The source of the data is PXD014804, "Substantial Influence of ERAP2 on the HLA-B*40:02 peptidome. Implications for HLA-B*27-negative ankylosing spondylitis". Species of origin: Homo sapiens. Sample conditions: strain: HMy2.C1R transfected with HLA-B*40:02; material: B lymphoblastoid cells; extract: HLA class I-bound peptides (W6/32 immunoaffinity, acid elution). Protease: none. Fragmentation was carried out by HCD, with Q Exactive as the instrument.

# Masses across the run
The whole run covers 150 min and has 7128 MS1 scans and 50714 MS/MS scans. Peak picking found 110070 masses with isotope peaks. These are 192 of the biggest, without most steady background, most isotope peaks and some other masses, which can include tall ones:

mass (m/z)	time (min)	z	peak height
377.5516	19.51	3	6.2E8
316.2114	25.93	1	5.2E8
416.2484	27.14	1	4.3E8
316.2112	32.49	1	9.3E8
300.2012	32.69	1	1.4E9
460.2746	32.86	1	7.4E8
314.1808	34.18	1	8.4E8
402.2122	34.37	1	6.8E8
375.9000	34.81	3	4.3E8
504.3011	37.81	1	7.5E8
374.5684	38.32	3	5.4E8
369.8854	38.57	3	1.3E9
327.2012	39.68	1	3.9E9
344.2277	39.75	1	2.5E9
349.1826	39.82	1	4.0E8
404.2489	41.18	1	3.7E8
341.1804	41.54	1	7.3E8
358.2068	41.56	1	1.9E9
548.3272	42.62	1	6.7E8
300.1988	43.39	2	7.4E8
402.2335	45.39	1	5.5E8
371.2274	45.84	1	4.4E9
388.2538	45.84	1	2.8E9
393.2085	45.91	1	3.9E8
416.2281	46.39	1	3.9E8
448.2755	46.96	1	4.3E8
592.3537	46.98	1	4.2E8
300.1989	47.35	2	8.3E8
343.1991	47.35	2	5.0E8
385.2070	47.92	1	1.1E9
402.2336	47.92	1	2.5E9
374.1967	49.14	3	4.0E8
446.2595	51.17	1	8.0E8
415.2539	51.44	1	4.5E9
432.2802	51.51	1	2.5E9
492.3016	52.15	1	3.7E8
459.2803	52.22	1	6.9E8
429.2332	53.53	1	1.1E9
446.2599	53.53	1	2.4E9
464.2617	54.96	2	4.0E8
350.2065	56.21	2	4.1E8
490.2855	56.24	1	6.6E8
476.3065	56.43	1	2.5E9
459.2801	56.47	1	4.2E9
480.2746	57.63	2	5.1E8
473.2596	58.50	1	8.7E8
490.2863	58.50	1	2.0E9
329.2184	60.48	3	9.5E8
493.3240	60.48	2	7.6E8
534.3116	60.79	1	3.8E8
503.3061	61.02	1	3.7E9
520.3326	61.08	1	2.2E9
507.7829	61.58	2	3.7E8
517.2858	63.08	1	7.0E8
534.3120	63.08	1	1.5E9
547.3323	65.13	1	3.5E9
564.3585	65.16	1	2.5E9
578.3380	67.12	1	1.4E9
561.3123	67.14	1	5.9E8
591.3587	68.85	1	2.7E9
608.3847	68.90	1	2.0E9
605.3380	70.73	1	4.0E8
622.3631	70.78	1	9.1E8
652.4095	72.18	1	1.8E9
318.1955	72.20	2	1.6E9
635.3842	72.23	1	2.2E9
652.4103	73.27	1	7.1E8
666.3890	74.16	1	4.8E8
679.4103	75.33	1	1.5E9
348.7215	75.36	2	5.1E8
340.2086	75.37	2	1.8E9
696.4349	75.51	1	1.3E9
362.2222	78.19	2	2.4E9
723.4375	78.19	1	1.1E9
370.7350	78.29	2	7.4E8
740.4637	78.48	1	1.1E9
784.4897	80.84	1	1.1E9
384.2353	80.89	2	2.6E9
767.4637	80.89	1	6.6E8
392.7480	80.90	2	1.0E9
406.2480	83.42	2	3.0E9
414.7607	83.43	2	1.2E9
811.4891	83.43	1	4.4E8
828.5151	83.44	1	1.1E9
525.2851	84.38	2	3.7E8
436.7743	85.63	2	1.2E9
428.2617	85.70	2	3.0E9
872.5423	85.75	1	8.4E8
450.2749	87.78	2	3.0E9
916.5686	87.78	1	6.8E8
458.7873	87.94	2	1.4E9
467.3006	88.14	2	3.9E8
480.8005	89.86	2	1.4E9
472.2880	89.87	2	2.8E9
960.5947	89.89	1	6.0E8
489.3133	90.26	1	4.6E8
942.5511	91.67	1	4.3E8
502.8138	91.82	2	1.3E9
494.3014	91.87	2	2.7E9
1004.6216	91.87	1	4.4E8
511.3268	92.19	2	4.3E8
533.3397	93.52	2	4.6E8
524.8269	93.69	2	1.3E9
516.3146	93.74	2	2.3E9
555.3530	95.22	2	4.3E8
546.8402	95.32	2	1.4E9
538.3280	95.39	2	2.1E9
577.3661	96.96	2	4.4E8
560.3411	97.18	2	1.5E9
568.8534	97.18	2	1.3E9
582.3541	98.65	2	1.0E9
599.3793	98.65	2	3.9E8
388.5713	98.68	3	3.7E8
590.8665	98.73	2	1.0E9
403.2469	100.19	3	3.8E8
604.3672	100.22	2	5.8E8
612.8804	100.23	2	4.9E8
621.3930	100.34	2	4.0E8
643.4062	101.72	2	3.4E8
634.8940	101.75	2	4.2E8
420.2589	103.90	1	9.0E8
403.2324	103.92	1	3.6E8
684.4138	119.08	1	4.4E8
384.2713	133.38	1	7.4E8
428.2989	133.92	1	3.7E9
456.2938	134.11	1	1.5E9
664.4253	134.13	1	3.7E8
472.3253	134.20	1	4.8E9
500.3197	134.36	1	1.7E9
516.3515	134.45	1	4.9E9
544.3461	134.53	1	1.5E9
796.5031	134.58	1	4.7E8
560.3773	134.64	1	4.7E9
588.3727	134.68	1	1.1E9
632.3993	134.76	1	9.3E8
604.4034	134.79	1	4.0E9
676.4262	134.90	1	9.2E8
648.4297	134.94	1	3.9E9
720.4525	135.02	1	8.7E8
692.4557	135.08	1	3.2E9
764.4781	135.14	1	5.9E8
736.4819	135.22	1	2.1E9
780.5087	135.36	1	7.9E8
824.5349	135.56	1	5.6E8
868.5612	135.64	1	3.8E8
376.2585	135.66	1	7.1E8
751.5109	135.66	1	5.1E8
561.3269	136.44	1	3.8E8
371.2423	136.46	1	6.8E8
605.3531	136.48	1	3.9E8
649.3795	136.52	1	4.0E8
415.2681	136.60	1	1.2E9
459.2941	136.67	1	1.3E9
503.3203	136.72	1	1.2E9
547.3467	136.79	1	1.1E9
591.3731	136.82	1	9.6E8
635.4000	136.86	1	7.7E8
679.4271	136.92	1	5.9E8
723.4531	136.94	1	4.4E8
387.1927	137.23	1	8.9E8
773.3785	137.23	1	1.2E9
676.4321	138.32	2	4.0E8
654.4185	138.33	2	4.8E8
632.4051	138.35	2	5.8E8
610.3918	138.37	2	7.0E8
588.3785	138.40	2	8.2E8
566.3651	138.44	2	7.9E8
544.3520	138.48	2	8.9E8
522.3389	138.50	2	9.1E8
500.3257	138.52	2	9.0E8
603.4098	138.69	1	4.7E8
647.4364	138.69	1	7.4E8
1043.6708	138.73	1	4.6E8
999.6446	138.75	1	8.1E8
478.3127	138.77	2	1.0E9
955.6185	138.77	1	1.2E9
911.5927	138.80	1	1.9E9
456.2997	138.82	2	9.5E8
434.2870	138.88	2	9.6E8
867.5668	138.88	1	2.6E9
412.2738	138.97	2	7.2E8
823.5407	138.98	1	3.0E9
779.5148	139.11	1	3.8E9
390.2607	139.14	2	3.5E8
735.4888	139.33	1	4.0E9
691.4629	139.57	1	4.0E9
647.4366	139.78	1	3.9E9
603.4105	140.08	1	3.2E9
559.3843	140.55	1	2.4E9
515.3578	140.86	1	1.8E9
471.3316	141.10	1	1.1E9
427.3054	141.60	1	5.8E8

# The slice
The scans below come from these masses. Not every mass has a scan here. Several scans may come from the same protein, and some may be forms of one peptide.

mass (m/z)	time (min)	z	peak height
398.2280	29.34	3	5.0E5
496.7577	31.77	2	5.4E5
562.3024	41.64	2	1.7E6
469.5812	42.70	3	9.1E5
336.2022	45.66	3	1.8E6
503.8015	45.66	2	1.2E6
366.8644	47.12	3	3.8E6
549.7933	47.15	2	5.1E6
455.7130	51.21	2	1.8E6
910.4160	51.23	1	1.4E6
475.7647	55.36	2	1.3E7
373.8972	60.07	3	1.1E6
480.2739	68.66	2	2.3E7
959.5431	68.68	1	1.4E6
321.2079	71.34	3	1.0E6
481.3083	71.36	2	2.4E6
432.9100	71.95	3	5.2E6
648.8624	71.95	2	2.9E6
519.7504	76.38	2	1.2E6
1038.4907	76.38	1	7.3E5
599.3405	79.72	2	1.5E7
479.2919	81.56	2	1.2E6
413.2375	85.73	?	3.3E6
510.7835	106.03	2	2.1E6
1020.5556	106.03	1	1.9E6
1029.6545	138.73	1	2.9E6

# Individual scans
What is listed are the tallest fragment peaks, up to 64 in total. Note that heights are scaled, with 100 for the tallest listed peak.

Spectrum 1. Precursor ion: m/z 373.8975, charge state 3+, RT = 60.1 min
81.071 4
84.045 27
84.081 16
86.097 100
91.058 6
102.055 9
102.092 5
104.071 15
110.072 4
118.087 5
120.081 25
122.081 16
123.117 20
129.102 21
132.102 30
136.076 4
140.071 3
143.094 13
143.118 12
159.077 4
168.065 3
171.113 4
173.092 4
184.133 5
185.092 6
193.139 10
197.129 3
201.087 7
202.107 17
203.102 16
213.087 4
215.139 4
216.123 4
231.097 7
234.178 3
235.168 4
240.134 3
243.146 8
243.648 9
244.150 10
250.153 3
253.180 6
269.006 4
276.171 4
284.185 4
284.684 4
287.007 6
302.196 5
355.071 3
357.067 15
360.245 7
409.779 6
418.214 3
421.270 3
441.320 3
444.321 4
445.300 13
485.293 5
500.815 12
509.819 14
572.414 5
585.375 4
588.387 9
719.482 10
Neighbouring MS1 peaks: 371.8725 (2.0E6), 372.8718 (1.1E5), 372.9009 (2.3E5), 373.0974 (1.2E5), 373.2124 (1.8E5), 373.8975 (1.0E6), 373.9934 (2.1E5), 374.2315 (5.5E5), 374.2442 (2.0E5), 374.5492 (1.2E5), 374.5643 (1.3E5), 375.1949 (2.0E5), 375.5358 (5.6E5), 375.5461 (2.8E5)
Best hit: TEAVFKKALL
Confidence: very strong
Fragment ions: 84.045 [E-H2O immonium], 84.081 [K-NH3 immonium], 86.097 [L/I immonium], 102.055 [E immonium], 120.081 [F immonium], 132.102 [y1], 143.118 [int. AV-CO], 171.113 [int. AV], 173.092 [int. EA-CO], 201.087 [int. EA], 203.102 [a2], 213.087 [b2-H2O], 231.097 [b2], 276.171 [int. FK], 360.245 [y6++], 409.779 [y7++], 441.320 [int. KKAL], 444.321 [y4], 445.300 [y8++], 500.815 [y9-H2O++], 509.819 [y9++], 572.414 [y5], 719.482 [y6]

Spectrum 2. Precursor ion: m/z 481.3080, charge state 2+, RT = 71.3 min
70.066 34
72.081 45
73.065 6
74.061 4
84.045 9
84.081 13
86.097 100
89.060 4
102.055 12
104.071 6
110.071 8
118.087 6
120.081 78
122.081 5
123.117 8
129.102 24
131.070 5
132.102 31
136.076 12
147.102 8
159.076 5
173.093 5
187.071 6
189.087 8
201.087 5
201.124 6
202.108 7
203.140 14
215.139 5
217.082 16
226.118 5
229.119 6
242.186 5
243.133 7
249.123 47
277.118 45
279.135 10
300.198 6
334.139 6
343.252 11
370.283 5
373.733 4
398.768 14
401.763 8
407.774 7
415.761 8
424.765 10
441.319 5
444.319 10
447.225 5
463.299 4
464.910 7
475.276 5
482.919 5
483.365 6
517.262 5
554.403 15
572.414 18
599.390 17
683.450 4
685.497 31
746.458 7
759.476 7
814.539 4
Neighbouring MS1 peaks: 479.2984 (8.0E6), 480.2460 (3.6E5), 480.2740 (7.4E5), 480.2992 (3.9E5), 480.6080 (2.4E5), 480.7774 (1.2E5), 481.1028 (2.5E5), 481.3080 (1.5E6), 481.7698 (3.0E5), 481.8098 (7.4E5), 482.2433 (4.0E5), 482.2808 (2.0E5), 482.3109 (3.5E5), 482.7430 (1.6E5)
Best hit: FEIKKLAL
Confidence: very strong
Fragment ions: 84.045 [E-H2O immonium], 84.081 [K-NH3 immonium], 86.097 [L/I immonium], 102.055 [E immonium], 120.081 [F immonium], 132.102 [y1], 203.140 [y2], 215.139 [int. EI-CO], 242.186 [int. IK], 243.133 [int. EI], 249.123 [a2], 277.118 [b2], 343.252 [y6++], 370.283 [int. IKK], 398.768 [y7-H2O++], 407.774 [y7++], 415.761 [b7++], 441.319 [int. KKLA], 444.319 [y4], 483.365 [int. IKKL], 572.414 [y5], 685.497 [y6], 759.476 [b6], 814.539 [y7]

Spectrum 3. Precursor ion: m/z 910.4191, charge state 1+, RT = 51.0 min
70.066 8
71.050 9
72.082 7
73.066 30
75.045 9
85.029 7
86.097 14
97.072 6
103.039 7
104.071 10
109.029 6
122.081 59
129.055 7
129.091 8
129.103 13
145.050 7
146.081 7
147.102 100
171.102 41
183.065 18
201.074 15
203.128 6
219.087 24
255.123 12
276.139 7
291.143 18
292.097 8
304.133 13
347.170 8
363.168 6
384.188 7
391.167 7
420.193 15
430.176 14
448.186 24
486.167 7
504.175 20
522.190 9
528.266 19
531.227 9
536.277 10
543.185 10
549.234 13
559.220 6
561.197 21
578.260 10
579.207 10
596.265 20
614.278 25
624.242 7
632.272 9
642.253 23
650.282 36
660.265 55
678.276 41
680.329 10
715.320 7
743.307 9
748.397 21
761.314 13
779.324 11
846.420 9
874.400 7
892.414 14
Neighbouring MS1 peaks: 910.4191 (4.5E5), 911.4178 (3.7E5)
Best hit: TEGSM(+15.99)GVTL
Confidence: very strong
Fragment ions: 72.082 [V immonium], 86.097 [L/I immonium], 292.097 [int. GSM(+15.99)], 304.133 [int. M(+15.99)GV], 391.167 [int. SM(+15.99)GV], 504.175 [b5-H2O], 522.190 [b5], 536.277 [y5], 561.197 [b6-H2O], 579.207 [b6], 614.278 [b7-CH4SO], 650.282 [a7], 660.265 [b7-H2O], 678.276 [b7], 680.329 [y7], 761.314 [b8-H2O], 779.324 [b8], 846.420 [prec-CH4SO], 892.414 [prec-H2O]

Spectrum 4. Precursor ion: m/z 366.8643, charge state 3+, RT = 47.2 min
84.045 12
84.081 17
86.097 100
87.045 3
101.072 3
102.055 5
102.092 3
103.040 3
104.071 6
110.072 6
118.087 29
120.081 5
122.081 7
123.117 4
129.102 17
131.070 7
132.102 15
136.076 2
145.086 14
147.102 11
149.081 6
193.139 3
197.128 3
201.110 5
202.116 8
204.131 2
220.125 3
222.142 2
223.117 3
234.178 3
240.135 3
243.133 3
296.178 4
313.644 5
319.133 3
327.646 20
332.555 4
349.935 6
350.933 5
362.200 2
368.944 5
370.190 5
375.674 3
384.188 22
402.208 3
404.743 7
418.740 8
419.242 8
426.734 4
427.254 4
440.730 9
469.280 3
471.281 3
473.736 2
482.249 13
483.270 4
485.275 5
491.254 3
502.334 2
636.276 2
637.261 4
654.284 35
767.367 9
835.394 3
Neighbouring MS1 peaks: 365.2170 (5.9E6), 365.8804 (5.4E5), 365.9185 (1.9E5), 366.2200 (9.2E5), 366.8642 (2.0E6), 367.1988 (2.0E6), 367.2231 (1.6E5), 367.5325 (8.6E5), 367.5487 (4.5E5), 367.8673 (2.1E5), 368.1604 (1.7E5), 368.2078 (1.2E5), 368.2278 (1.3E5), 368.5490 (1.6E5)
Best hit: KEDGSHILTV
Confidence: strong
Fragment ions: 84.045 [E-H2O immonium], 84.081 [K-NH3 immonium], 86.097 [L/I immonium], 102.055 [E immonium], 110.072 [H immonium], 118.087 [y1], 240.135 [b2-H2O], 319.133 [b6-NH3++], 327.646 [b6++], 375.674 [b7-NH3++], 384.188 [b7++], 440.730 [b8++], 482.249 [b9-H2O++], 491.254 [b9++], 636.276 [b6-H2O], 637.261 [b6-NH3], 654.284 [b6], 767.367 [b7]

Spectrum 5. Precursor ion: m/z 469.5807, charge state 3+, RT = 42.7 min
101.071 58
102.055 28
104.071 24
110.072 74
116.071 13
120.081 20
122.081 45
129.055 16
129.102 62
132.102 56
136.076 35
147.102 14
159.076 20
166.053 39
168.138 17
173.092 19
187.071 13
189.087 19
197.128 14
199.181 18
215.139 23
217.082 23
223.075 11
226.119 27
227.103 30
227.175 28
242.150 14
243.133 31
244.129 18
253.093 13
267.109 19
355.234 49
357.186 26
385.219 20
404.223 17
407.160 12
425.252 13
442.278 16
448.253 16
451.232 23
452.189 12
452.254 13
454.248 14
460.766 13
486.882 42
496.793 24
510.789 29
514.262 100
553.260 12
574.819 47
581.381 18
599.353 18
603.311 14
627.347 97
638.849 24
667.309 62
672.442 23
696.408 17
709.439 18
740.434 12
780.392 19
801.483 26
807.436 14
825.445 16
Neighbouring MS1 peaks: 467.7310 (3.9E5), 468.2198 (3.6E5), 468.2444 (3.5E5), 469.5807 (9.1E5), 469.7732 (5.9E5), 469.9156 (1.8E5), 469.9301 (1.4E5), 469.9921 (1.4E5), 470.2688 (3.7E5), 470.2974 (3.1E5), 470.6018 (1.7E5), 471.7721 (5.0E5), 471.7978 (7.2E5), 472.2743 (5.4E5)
Best hit: REVEILNKTTGM(+15.99)
Confidence: very strong
Fragment ions: 102.055 [E immonium], 159.076 [y2-CH4SO], 166.053 [y1], 223.075 [y2], 385.219 [b3], 407.160 [y4-H2O], 448.253 [prec-CH4SO+++], 514.262 [b4], 553.260 [y5], 599.353 [a5], 603.311 [y6-CH4SO], 627.347 [b5], 667.309 [y6], 740.434 [b6], 780.392 [y7]

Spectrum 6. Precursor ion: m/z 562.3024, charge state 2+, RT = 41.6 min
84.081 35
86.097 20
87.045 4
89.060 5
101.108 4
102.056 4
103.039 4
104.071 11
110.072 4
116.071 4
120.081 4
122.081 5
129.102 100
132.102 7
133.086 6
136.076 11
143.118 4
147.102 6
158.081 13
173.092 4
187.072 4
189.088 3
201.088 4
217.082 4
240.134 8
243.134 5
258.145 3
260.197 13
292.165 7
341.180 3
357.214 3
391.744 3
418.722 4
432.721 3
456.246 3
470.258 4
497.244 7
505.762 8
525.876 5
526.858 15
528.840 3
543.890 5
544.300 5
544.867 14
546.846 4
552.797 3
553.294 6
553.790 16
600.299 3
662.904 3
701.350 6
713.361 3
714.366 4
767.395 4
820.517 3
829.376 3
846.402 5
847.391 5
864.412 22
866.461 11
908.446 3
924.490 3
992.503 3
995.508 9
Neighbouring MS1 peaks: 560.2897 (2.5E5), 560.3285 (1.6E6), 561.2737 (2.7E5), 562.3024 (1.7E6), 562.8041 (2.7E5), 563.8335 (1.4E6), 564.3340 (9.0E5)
Best hit: KEVNETYKL
Confidence: very strong
Fragment ions: 84.081 [K-NH3 immonium], 86.097 [L/I immonium], 101.108 [a1], 102.056 [E immonium], 132.102 [y1], 136.076 [Y immonium], 240.134 [b2-H2O], 258.145 [b2], 260.197 [y2], 357.214 [b3], 553.294 [prec-H2O++], 553.790 [prec-NH3++], 600.299 [b5], 701.350 [b6], 767.395 [y6], 846.402 [b7-H2O], 847.391 [b7-NH3], 864.412 [b7], 866.461 [y7], 992.503 [b8], 995.508 [y8]

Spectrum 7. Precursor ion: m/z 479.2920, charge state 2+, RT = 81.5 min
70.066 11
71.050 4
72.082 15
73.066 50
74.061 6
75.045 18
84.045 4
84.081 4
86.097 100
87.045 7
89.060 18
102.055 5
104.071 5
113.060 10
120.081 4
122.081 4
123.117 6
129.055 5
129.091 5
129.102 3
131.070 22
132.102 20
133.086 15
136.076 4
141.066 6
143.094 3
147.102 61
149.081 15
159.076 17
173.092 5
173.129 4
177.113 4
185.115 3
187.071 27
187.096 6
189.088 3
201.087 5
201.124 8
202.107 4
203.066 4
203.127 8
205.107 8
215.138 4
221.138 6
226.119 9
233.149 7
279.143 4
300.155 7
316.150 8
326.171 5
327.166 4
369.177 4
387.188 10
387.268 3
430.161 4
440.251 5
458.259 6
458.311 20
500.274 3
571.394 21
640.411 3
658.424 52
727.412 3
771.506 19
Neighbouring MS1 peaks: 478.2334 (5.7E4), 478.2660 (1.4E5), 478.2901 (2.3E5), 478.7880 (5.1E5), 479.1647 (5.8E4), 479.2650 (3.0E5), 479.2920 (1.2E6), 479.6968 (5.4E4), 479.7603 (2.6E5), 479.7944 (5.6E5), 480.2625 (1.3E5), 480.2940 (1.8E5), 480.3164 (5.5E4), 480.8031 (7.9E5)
Best hit: GELSLARVL
Confidence: very strong
Fragment ions: 72.082 [V immonium], 84.045 [E-H2O immonium], 86.097 [L/I immonium], 102.055 [E immonium], 132.102 [y1], 159.076 [a2], 173.129 [int. LS-CO], 187.071 [b2], 201.124 [int. LS], 300.155 [b3], 369.177 [b4-H2O], 387.188 [b4], 387.268 [y3], 458.311 [y4], 500.274 [b5], 571.394 [y5], 640.411 [y6-H2O], 658.424 [y6], 727.412 [b7], 771.506 [y7]

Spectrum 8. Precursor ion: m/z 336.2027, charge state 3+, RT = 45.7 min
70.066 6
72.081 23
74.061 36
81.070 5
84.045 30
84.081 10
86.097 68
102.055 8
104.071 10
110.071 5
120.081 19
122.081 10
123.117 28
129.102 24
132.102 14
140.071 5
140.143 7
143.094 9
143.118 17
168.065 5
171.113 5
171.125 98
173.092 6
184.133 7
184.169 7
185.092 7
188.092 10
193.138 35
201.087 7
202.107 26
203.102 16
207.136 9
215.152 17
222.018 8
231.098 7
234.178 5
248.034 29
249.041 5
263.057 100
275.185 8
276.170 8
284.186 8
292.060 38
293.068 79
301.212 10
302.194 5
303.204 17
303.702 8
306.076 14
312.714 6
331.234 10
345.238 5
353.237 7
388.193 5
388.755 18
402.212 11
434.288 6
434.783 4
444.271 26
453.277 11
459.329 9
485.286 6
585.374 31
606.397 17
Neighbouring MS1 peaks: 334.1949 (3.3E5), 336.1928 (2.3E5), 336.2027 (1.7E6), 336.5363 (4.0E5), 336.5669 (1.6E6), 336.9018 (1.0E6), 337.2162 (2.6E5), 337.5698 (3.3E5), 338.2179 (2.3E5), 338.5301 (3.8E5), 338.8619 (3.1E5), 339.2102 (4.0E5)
Relative to scan 1, the neutral mass is about 113.08 Da lighter. Recurring here: scan 1's b2 and y1. Shifted by that mass, divided by the ion's charge: scan 1's y4 to 331.234 (y3 here), y5 to 459.329 (y4 here), y6 to 606.397 (y5 here), y6++ to 303.702 (y5++ here), y7++ to 353.237 (y6++ here).
Best hit: TEAVFKKAL
Confidence: very strong
Fragment ions: 72.081 [V immonium], 74.061 [a1], 84.045 [E-H2O immonium], 84.081 [K-NH3 immonium], 86.097 [L/I immonium], 102.055 [E immonium], 120.081 [F immonium], 132.102 [y1], 203.102 [a2], 231.098 [b2], 303.702 [y5++], 331.234 [y3], 353.237 [y6++], 388.755 [y7++], 444.271 [y8-H2O++], 453.277 [y8++], 459.329 [y4], 606.397 [y5]

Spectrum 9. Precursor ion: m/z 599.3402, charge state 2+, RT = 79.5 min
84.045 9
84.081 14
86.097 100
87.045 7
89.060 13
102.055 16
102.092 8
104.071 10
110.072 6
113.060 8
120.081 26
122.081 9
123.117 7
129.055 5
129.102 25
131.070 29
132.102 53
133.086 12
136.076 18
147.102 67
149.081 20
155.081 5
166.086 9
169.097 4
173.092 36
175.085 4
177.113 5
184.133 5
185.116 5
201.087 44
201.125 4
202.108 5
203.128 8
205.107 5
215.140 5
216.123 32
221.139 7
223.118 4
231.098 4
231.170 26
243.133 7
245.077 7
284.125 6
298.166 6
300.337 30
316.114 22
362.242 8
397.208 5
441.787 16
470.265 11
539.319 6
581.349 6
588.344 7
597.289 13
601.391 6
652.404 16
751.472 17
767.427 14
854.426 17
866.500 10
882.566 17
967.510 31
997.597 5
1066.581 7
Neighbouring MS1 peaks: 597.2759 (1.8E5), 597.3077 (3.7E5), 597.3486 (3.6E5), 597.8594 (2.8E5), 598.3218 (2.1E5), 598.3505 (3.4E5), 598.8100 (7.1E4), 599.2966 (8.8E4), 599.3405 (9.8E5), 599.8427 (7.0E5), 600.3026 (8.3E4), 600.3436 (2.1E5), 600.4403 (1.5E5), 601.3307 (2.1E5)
Best hit: AEDPALKEIVL
Confidence: very strong
Fragment ions: 84.045 [E-H2O immonium], 84.081 [K-NH3 immonium], 86.097 [L/I immonium], 102.055 [E immonium], 132.102 [y1], 169.097 [int. PA], 173.092 [a2], 201.087 [b2], 215.140 [int. EI-CO], 231.170 [y2], 243.133 [int. EI], 245.077 [int. ED], 284.125 [int. DPA], 316.114 [b3], 397.208 [int. DPAL], 441.787 [y8++], 539.319 [int. PALKE], 597.289 [b6], 601.391 [y5], 652.404 [int. PALKEI], 854.426 [b8], 882.566 [y8], 967.510 [b9], 997.597 [y9], 1066.581 [b10]

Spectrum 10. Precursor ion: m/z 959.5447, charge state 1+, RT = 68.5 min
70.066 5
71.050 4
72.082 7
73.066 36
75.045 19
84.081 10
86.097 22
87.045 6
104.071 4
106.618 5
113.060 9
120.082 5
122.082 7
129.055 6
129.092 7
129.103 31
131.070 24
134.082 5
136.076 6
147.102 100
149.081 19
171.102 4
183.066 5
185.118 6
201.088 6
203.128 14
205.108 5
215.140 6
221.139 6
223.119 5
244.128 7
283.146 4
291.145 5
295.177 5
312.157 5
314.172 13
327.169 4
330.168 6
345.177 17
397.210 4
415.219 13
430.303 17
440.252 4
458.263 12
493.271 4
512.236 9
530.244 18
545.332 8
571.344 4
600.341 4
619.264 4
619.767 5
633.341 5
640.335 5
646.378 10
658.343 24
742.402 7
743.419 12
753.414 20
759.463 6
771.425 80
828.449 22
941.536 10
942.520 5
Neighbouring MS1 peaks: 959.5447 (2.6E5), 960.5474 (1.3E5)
Best hit: AEITDKLGL
Confidence: very strong
Fragment ions: 84.081 [K-NH3 immonium], 86.097 [L/I immonium], 201.088 [b2], 312.157 [int. ITD-H2O], 314.172 [b3], 327.169 [int. TDK-H2O], 330.168 [int. ITD], 345.177 [int. TDK], 397.210 [b4-H2O], 415.219 [b4], 430.303 [y4], 458.263 [int. ITDK], 512.236 [b5-H2O], 530.244 [b5], 545.332 [y5], 640.335 [b6-H2O], 646.378 [y6], 658.343 [b6], 753.414 [b7-H2O], 759.463 [y7], 771.425 [b7], 828.449 [b8], 941.536 [prec-H2O], 942.520 [prec-NH3]

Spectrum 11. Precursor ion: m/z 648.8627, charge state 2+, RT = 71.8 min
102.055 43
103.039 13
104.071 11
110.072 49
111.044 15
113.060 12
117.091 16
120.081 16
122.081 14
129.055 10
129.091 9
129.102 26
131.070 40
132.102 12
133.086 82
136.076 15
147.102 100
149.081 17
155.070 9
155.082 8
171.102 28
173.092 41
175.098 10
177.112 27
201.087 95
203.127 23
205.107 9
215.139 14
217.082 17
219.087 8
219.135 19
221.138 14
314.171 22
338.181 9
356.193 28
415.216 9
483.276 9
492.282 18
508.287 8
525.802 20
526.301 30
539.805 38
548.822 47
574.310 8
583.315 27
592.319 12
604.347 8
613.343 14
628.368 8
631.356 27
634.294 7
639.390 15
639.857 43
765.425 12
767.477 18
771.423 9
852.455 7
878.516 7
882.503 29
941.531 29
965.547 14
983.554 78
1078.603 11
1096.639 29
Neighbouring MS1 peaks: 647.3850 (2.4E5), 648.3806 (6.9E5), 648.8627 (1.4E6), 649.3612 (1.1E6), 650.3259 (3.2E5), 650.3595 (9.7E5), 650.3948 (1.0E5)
Relative to scan 10, the neutral mass is about 337.17 Da heavier. The peaks in common include that scan's b2, b3, b4 and b7. Shifted by that mass: that scan's y4 to 767.477 (y7 here), y5 to 882.503 (y8 here), y6 to 983.554 (y9 here), y7 to 1096.639 (y10 here).
Best hit: AEITDKLGLHSL
Confidence: very strong
Fragment ions: 102.055 [E immonium], 110.072 [H immonium], 132.102 [y1], 173.092 [a2], 201.087 [b2], 215.139 [int. IT], 217.082 [int. TD], 219.135 [y2], 314.171 [b3], 338.181 [y3-H2O], 356.193 [y3], 415.216 [b4], 483.276 [y9-H2O++], 492.282 [y9++], 508.287 [y5-H2O], 526.301 [y5], 539.805 [b10++], 548.822 [y10++], 574.310 [b11-H2O++], 583.315 [b11++], 613.343 [y11++], 639.390 [y6], 639.857 [prec-H2O++], 767.477 [y7], 771.423 [b7], 882.503 [y8], 941.531 [b9], 965.547 [y9-H2O], 983.554 [y9], 1096.639 [y10]

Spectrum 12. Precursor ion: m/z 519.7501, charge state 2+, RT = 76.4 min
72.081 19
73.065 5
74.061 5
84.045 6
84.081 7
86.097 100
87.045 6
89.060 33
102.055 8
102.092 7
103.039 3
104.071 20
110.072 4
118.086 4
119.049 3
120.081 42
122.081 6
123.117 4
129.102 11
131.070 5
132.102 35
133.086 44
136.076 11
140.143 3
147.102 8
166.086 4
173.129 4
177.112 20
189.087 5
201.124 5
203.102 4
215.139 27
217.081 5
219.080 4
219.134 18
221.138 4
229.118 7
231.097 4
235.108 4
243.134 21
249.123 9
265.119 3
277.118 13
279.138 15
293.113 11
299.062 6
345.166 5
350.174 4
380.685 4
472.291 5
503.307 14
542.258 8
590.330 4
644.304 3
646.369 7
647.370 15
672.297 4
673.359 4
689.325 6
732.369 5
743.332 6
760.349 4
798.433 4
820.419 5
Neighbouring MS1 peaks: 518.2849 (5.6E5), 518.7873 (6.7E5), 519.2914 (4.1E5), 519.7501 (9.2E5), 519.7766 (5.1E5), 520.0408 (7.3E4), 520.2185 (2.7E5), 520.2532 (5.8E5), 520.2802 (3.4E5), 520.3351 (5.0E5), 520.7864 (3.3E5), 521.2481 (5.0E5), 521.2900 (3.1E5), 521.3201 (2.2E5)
Best hit: LEANNFAM(+15.99)L
Confidence: very strong
Fragment ions: 84.045 [E-H2O immonium], 86.097 [L/I immonium], 102.055 [E immonium], 120.081 [F immonium], 132.102 [y1], 215.139 [a2], 243.134 [b2], 279.138 [y2], 350.174 [y3], 542.258 [b5], 672.297 [b6-NH3], 689.325 [b6], 732.369 [y7-CH4SO], 743.332 [b7-NH3]

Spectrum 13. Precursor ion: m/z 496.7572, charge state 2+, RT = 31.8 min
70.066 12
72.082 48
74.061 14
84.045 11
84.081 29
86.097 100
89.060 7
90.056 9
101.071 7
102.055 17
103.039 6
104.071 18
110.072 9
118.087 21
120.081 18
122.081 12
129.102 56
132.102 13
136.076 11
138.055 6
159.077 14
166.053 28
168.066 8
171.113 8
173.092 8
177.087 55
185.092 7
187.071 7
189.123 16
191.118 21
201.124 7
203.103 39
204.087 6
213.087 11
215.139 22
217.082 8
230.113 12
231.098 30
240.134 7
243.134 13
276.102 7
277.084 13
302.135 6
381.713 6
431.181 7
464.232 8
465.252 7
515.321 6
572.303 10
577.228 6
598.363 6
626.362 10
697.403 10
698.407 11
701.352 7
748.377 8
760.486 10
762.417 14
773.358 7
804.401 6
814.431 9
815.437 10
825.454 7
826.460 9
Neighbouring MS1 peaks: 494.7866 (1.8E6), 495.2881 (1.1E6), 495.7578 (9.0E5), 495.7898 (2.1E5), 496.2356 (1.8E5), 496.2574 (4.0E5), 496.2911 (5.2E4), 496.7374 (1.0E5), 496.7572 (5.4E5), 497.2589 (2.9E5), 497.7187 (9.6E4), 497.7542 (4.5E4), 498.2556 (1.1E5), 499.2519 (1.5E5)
Best hit: TEM(+15.99)QAKVAV
Confidence: very strong
Fragment ions: 72.082 [V immonium], 74.061 [a1], 84.045 [E-H2O immonium], 84.081 [K-NH3 immonium], 101.071 [Q immonium], 102.055 [E immonium], 118.087 [y1], 171.113 [y2-H2O], 189.123 [y2], 203.103 [a2], 213.087 [b2-H2O], 231.098 [b2], 381.713 [y7++], 577.228 [b5], 598.363 [y6-NH3], 762.417 [y7], 804.401 [b7]

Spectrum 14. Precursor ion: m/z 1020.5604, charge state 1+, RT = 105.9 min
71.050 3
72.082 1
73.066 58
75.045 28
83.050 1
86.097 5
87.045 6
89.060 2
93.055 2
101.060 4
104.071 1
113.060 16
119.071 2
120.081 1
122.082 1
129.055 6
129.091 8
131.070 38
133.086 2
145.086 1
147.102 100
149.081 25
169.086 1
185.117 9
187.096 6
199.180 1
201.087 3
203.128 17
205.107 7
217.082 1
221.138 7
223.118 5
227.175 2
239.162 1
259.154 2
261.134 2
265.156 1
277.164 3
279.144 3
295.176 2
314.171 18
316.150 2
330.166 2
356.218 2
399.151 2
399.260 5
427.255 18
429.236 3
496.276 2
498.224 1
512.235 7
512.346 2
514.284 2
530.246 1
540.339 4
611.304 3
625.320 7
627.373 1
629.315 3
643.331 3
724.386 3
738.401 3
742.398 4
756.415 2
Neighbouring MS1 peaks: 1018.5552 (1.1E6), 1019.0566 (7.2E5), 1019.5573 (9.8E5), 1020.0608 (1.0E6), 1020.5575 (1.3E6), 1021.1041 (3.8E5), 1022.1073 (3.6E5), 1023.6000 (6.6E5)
Best hit: AELIISEVF
Confidence: strong
Fragment ions: 72.082 [V immonium], 86.097 [L/I immonium], 120.081 [F immonium], 201.087 [b2], 265.156 [y2], 314.171 [b3], 399.260 [a4], 427.255 [b4], 512.346 [a5], 540.339 [b5], 627.373 [b6], 738.401 [b7-H2O], 756.415 [b7]

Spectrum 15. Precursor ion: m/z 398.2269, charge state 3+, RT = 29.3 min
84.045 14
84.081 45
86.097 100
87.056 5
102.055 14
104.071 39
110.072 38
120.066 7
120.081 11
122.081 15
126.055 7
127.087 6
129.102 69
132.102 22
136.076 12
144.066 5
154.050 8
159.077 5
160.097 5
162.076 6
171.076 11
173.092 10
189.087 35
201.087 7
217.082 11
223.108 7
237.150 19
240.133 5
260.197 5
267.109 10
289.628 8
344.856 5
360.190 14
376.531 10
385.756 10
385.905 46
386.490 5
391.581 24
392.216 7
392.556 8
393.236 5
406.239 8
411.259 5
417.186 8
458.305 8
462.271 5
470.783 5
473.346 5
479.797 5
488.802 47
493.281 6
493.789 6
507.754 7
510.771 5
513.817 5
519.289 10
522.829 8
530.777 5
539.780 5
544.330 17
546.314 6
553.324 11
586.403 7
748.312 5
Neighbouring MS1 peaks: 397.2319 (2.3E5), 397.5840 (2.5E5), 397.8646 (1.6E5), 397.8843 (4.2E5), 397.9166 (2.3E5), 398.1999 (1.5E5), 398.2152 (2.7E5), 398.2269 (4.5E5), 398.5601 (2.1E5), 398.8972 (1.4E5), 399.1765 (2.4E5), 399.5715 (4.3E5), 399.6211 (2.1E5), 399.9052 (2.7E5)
Best hit: SEFRPKIKST
Confidence: strong
Fragment ions: 84.045 [E-H2O immonium], 84.081 [K-NH3 immonium], 86.097 [L/I immonium], 102.055 [y1-H2O], 120.066 [y1], 120.081 [F immonium], 189.087 [a2], 217.082 [b2], 392.556 [prec-NH3+++], 479.797 [y8-H2O++], 488.802 [y8++], 493.789 [b8++], 553.324 [y9++]

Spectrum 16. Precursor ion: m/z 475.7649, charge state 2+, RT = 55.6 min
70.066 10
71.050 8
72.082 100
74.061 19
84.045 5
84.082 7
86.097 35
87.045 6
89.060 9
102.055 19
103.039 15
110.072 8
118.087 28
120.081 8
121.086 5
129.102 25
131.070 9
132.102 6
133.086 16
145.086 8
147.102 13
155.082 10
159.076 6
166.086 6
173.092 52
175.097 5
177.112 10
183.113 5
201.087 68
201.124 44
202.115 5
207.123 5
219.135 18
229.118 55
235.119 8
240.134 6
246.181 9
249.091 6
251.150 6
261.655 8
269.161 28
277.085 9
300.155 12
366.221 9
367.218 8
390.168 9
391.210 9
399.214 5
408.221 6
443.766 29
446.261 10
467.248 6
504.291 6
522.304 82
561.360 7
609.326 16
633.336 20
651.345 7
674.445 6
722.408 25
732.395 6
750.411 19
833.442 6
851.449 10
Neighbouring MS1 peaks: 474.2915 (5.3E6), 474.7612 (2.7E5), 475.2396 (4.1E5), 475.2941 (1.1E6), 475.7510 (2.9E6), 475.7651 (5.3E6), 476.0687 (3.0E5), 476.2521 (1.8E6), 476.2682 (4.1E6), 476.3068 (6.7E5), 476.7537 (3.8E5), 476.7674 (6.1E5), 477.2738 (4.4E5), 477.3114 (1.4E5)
Best hit: VELYAEKV
Confidence: moderate
Alternatives: M(+15.99)EIKITTV (very weak)
The evidence is split between these peptides.
Fragment ions, taking the likeliest candidate: 72.082 [V immonium], 84.045 [E-H2O immonium], 84.082 [K-NH3 immonium], 86.097 [L/I immonium], 102.055 [E immonium], 118.087 [y1], 201.124 [a2], 229.118 [b2], 246.181 [y2], 408.221 [b7-H2O++], 446.261 [y4], 467.248 [prec-NH3++], 609.326 [y5], 722.408 [y6], 833.442 [b7], 851.449 [y7]
Probably co-isolated: AEVEPGVHL (2+), giving 132.102 [y1], 201.087 [b2], 269.161 [y2], 300.155 [b3], 522.304 [y5], 651.345 [y6], 750.411 [y7]

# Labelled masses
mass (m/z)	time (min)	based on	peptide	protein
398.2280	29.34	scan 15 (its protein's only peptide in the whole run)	SEFRPKIKST	HMGB3 (rests on one peptide)
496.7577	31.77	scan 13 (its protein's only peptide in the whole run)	TEM(+15.99)QAKVAV	LPXN (rests on one peptide)
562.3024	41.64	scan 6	KEVNETYKL	PARP14
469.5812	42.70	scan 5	REVEILNKTTGM(+15.99)	RAPGEF1
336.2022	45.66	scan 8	TEAVFKKAL	UTP6
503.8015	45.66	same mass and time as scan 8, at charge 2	TEAVFKKAL	UTP6
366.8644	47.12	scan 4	KEDGSHILTV	DMXL2
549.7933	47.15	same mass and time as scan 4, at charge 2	KEDGSHILTV	DMXL2
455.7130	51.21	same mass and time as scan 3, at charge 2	TEGSM(+15.99)GVTL	TACC1
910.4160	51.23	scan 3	TEGSM(+15.99)GVTL	TACC1
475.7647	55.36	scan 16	VELYAEKV (uncertain)	RPS3, if the peptide is right
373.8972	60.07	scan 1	TEAVFKKALL	UTP6
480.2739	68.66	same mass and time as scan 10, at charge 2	AEITDKLGL	ARF1 (or a close relative)
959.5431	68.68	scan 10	AEITDKLGL	ARF1 (or a close relative)
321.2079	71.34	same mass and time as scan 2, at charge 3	FEIKKLAL	CENPH
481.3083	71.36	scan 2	FEIKKLAL	CENPH
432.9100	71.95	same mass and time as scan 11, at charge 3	AEITDKLGLHSL	ARF1 (or a close relative)
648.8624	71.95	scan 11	AEITDKLGLHSL	ARF1 (or a close relative)
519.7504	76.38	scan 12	LEANNFAM(+15.99)L	HM13
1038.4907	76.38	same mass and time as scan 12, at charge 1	LEANNFAM(+15.99)L	HM13
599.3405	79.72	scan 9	AEDPALKEIVL	CENPH
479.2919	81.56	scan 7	GELSLARVL	RAPGEF1
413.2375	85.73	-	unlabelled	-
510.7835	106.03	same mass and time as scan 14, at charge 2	AELIISEVF	PARP14
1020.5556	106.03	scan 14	AELIISEVF	PARP14
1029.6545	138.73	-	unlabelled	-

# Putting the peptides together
- Scans 1 and 8: 2 peptides of U3 small nucleolar RNA-associated protein 6 homolog (UTP6, Q9NYH9). These scans cover residues 457-466 of its 597 residues.
- Scans 2 and 9: 2 peptides of Centromere protein H (CENPH, Q9H3R5). These scans cover residues 96-103 and 228-238 of its 247 residues.
- Scans 5 and 7: 2 peptides of Rap guanine nucleotide exchange factor 1 (RAPGEF1, Q13905). These scans cover residues 239-250 and 793-801 of its 1077 residues.
- Scans 6 and 14: 2 peptides of Protein mono-ADP-ribosyltransferase PARP14 (PARP14, Q460N5). These scans cover residues 652-660 and 1145-1153 of its 1801 residues.
- Scans 10 and 11: 2 peptides of ADP-ribosylation factor 1 (ARF1, P84077). These scans cover residues 137-148 of its 181 residues. Each could also come from a close relative.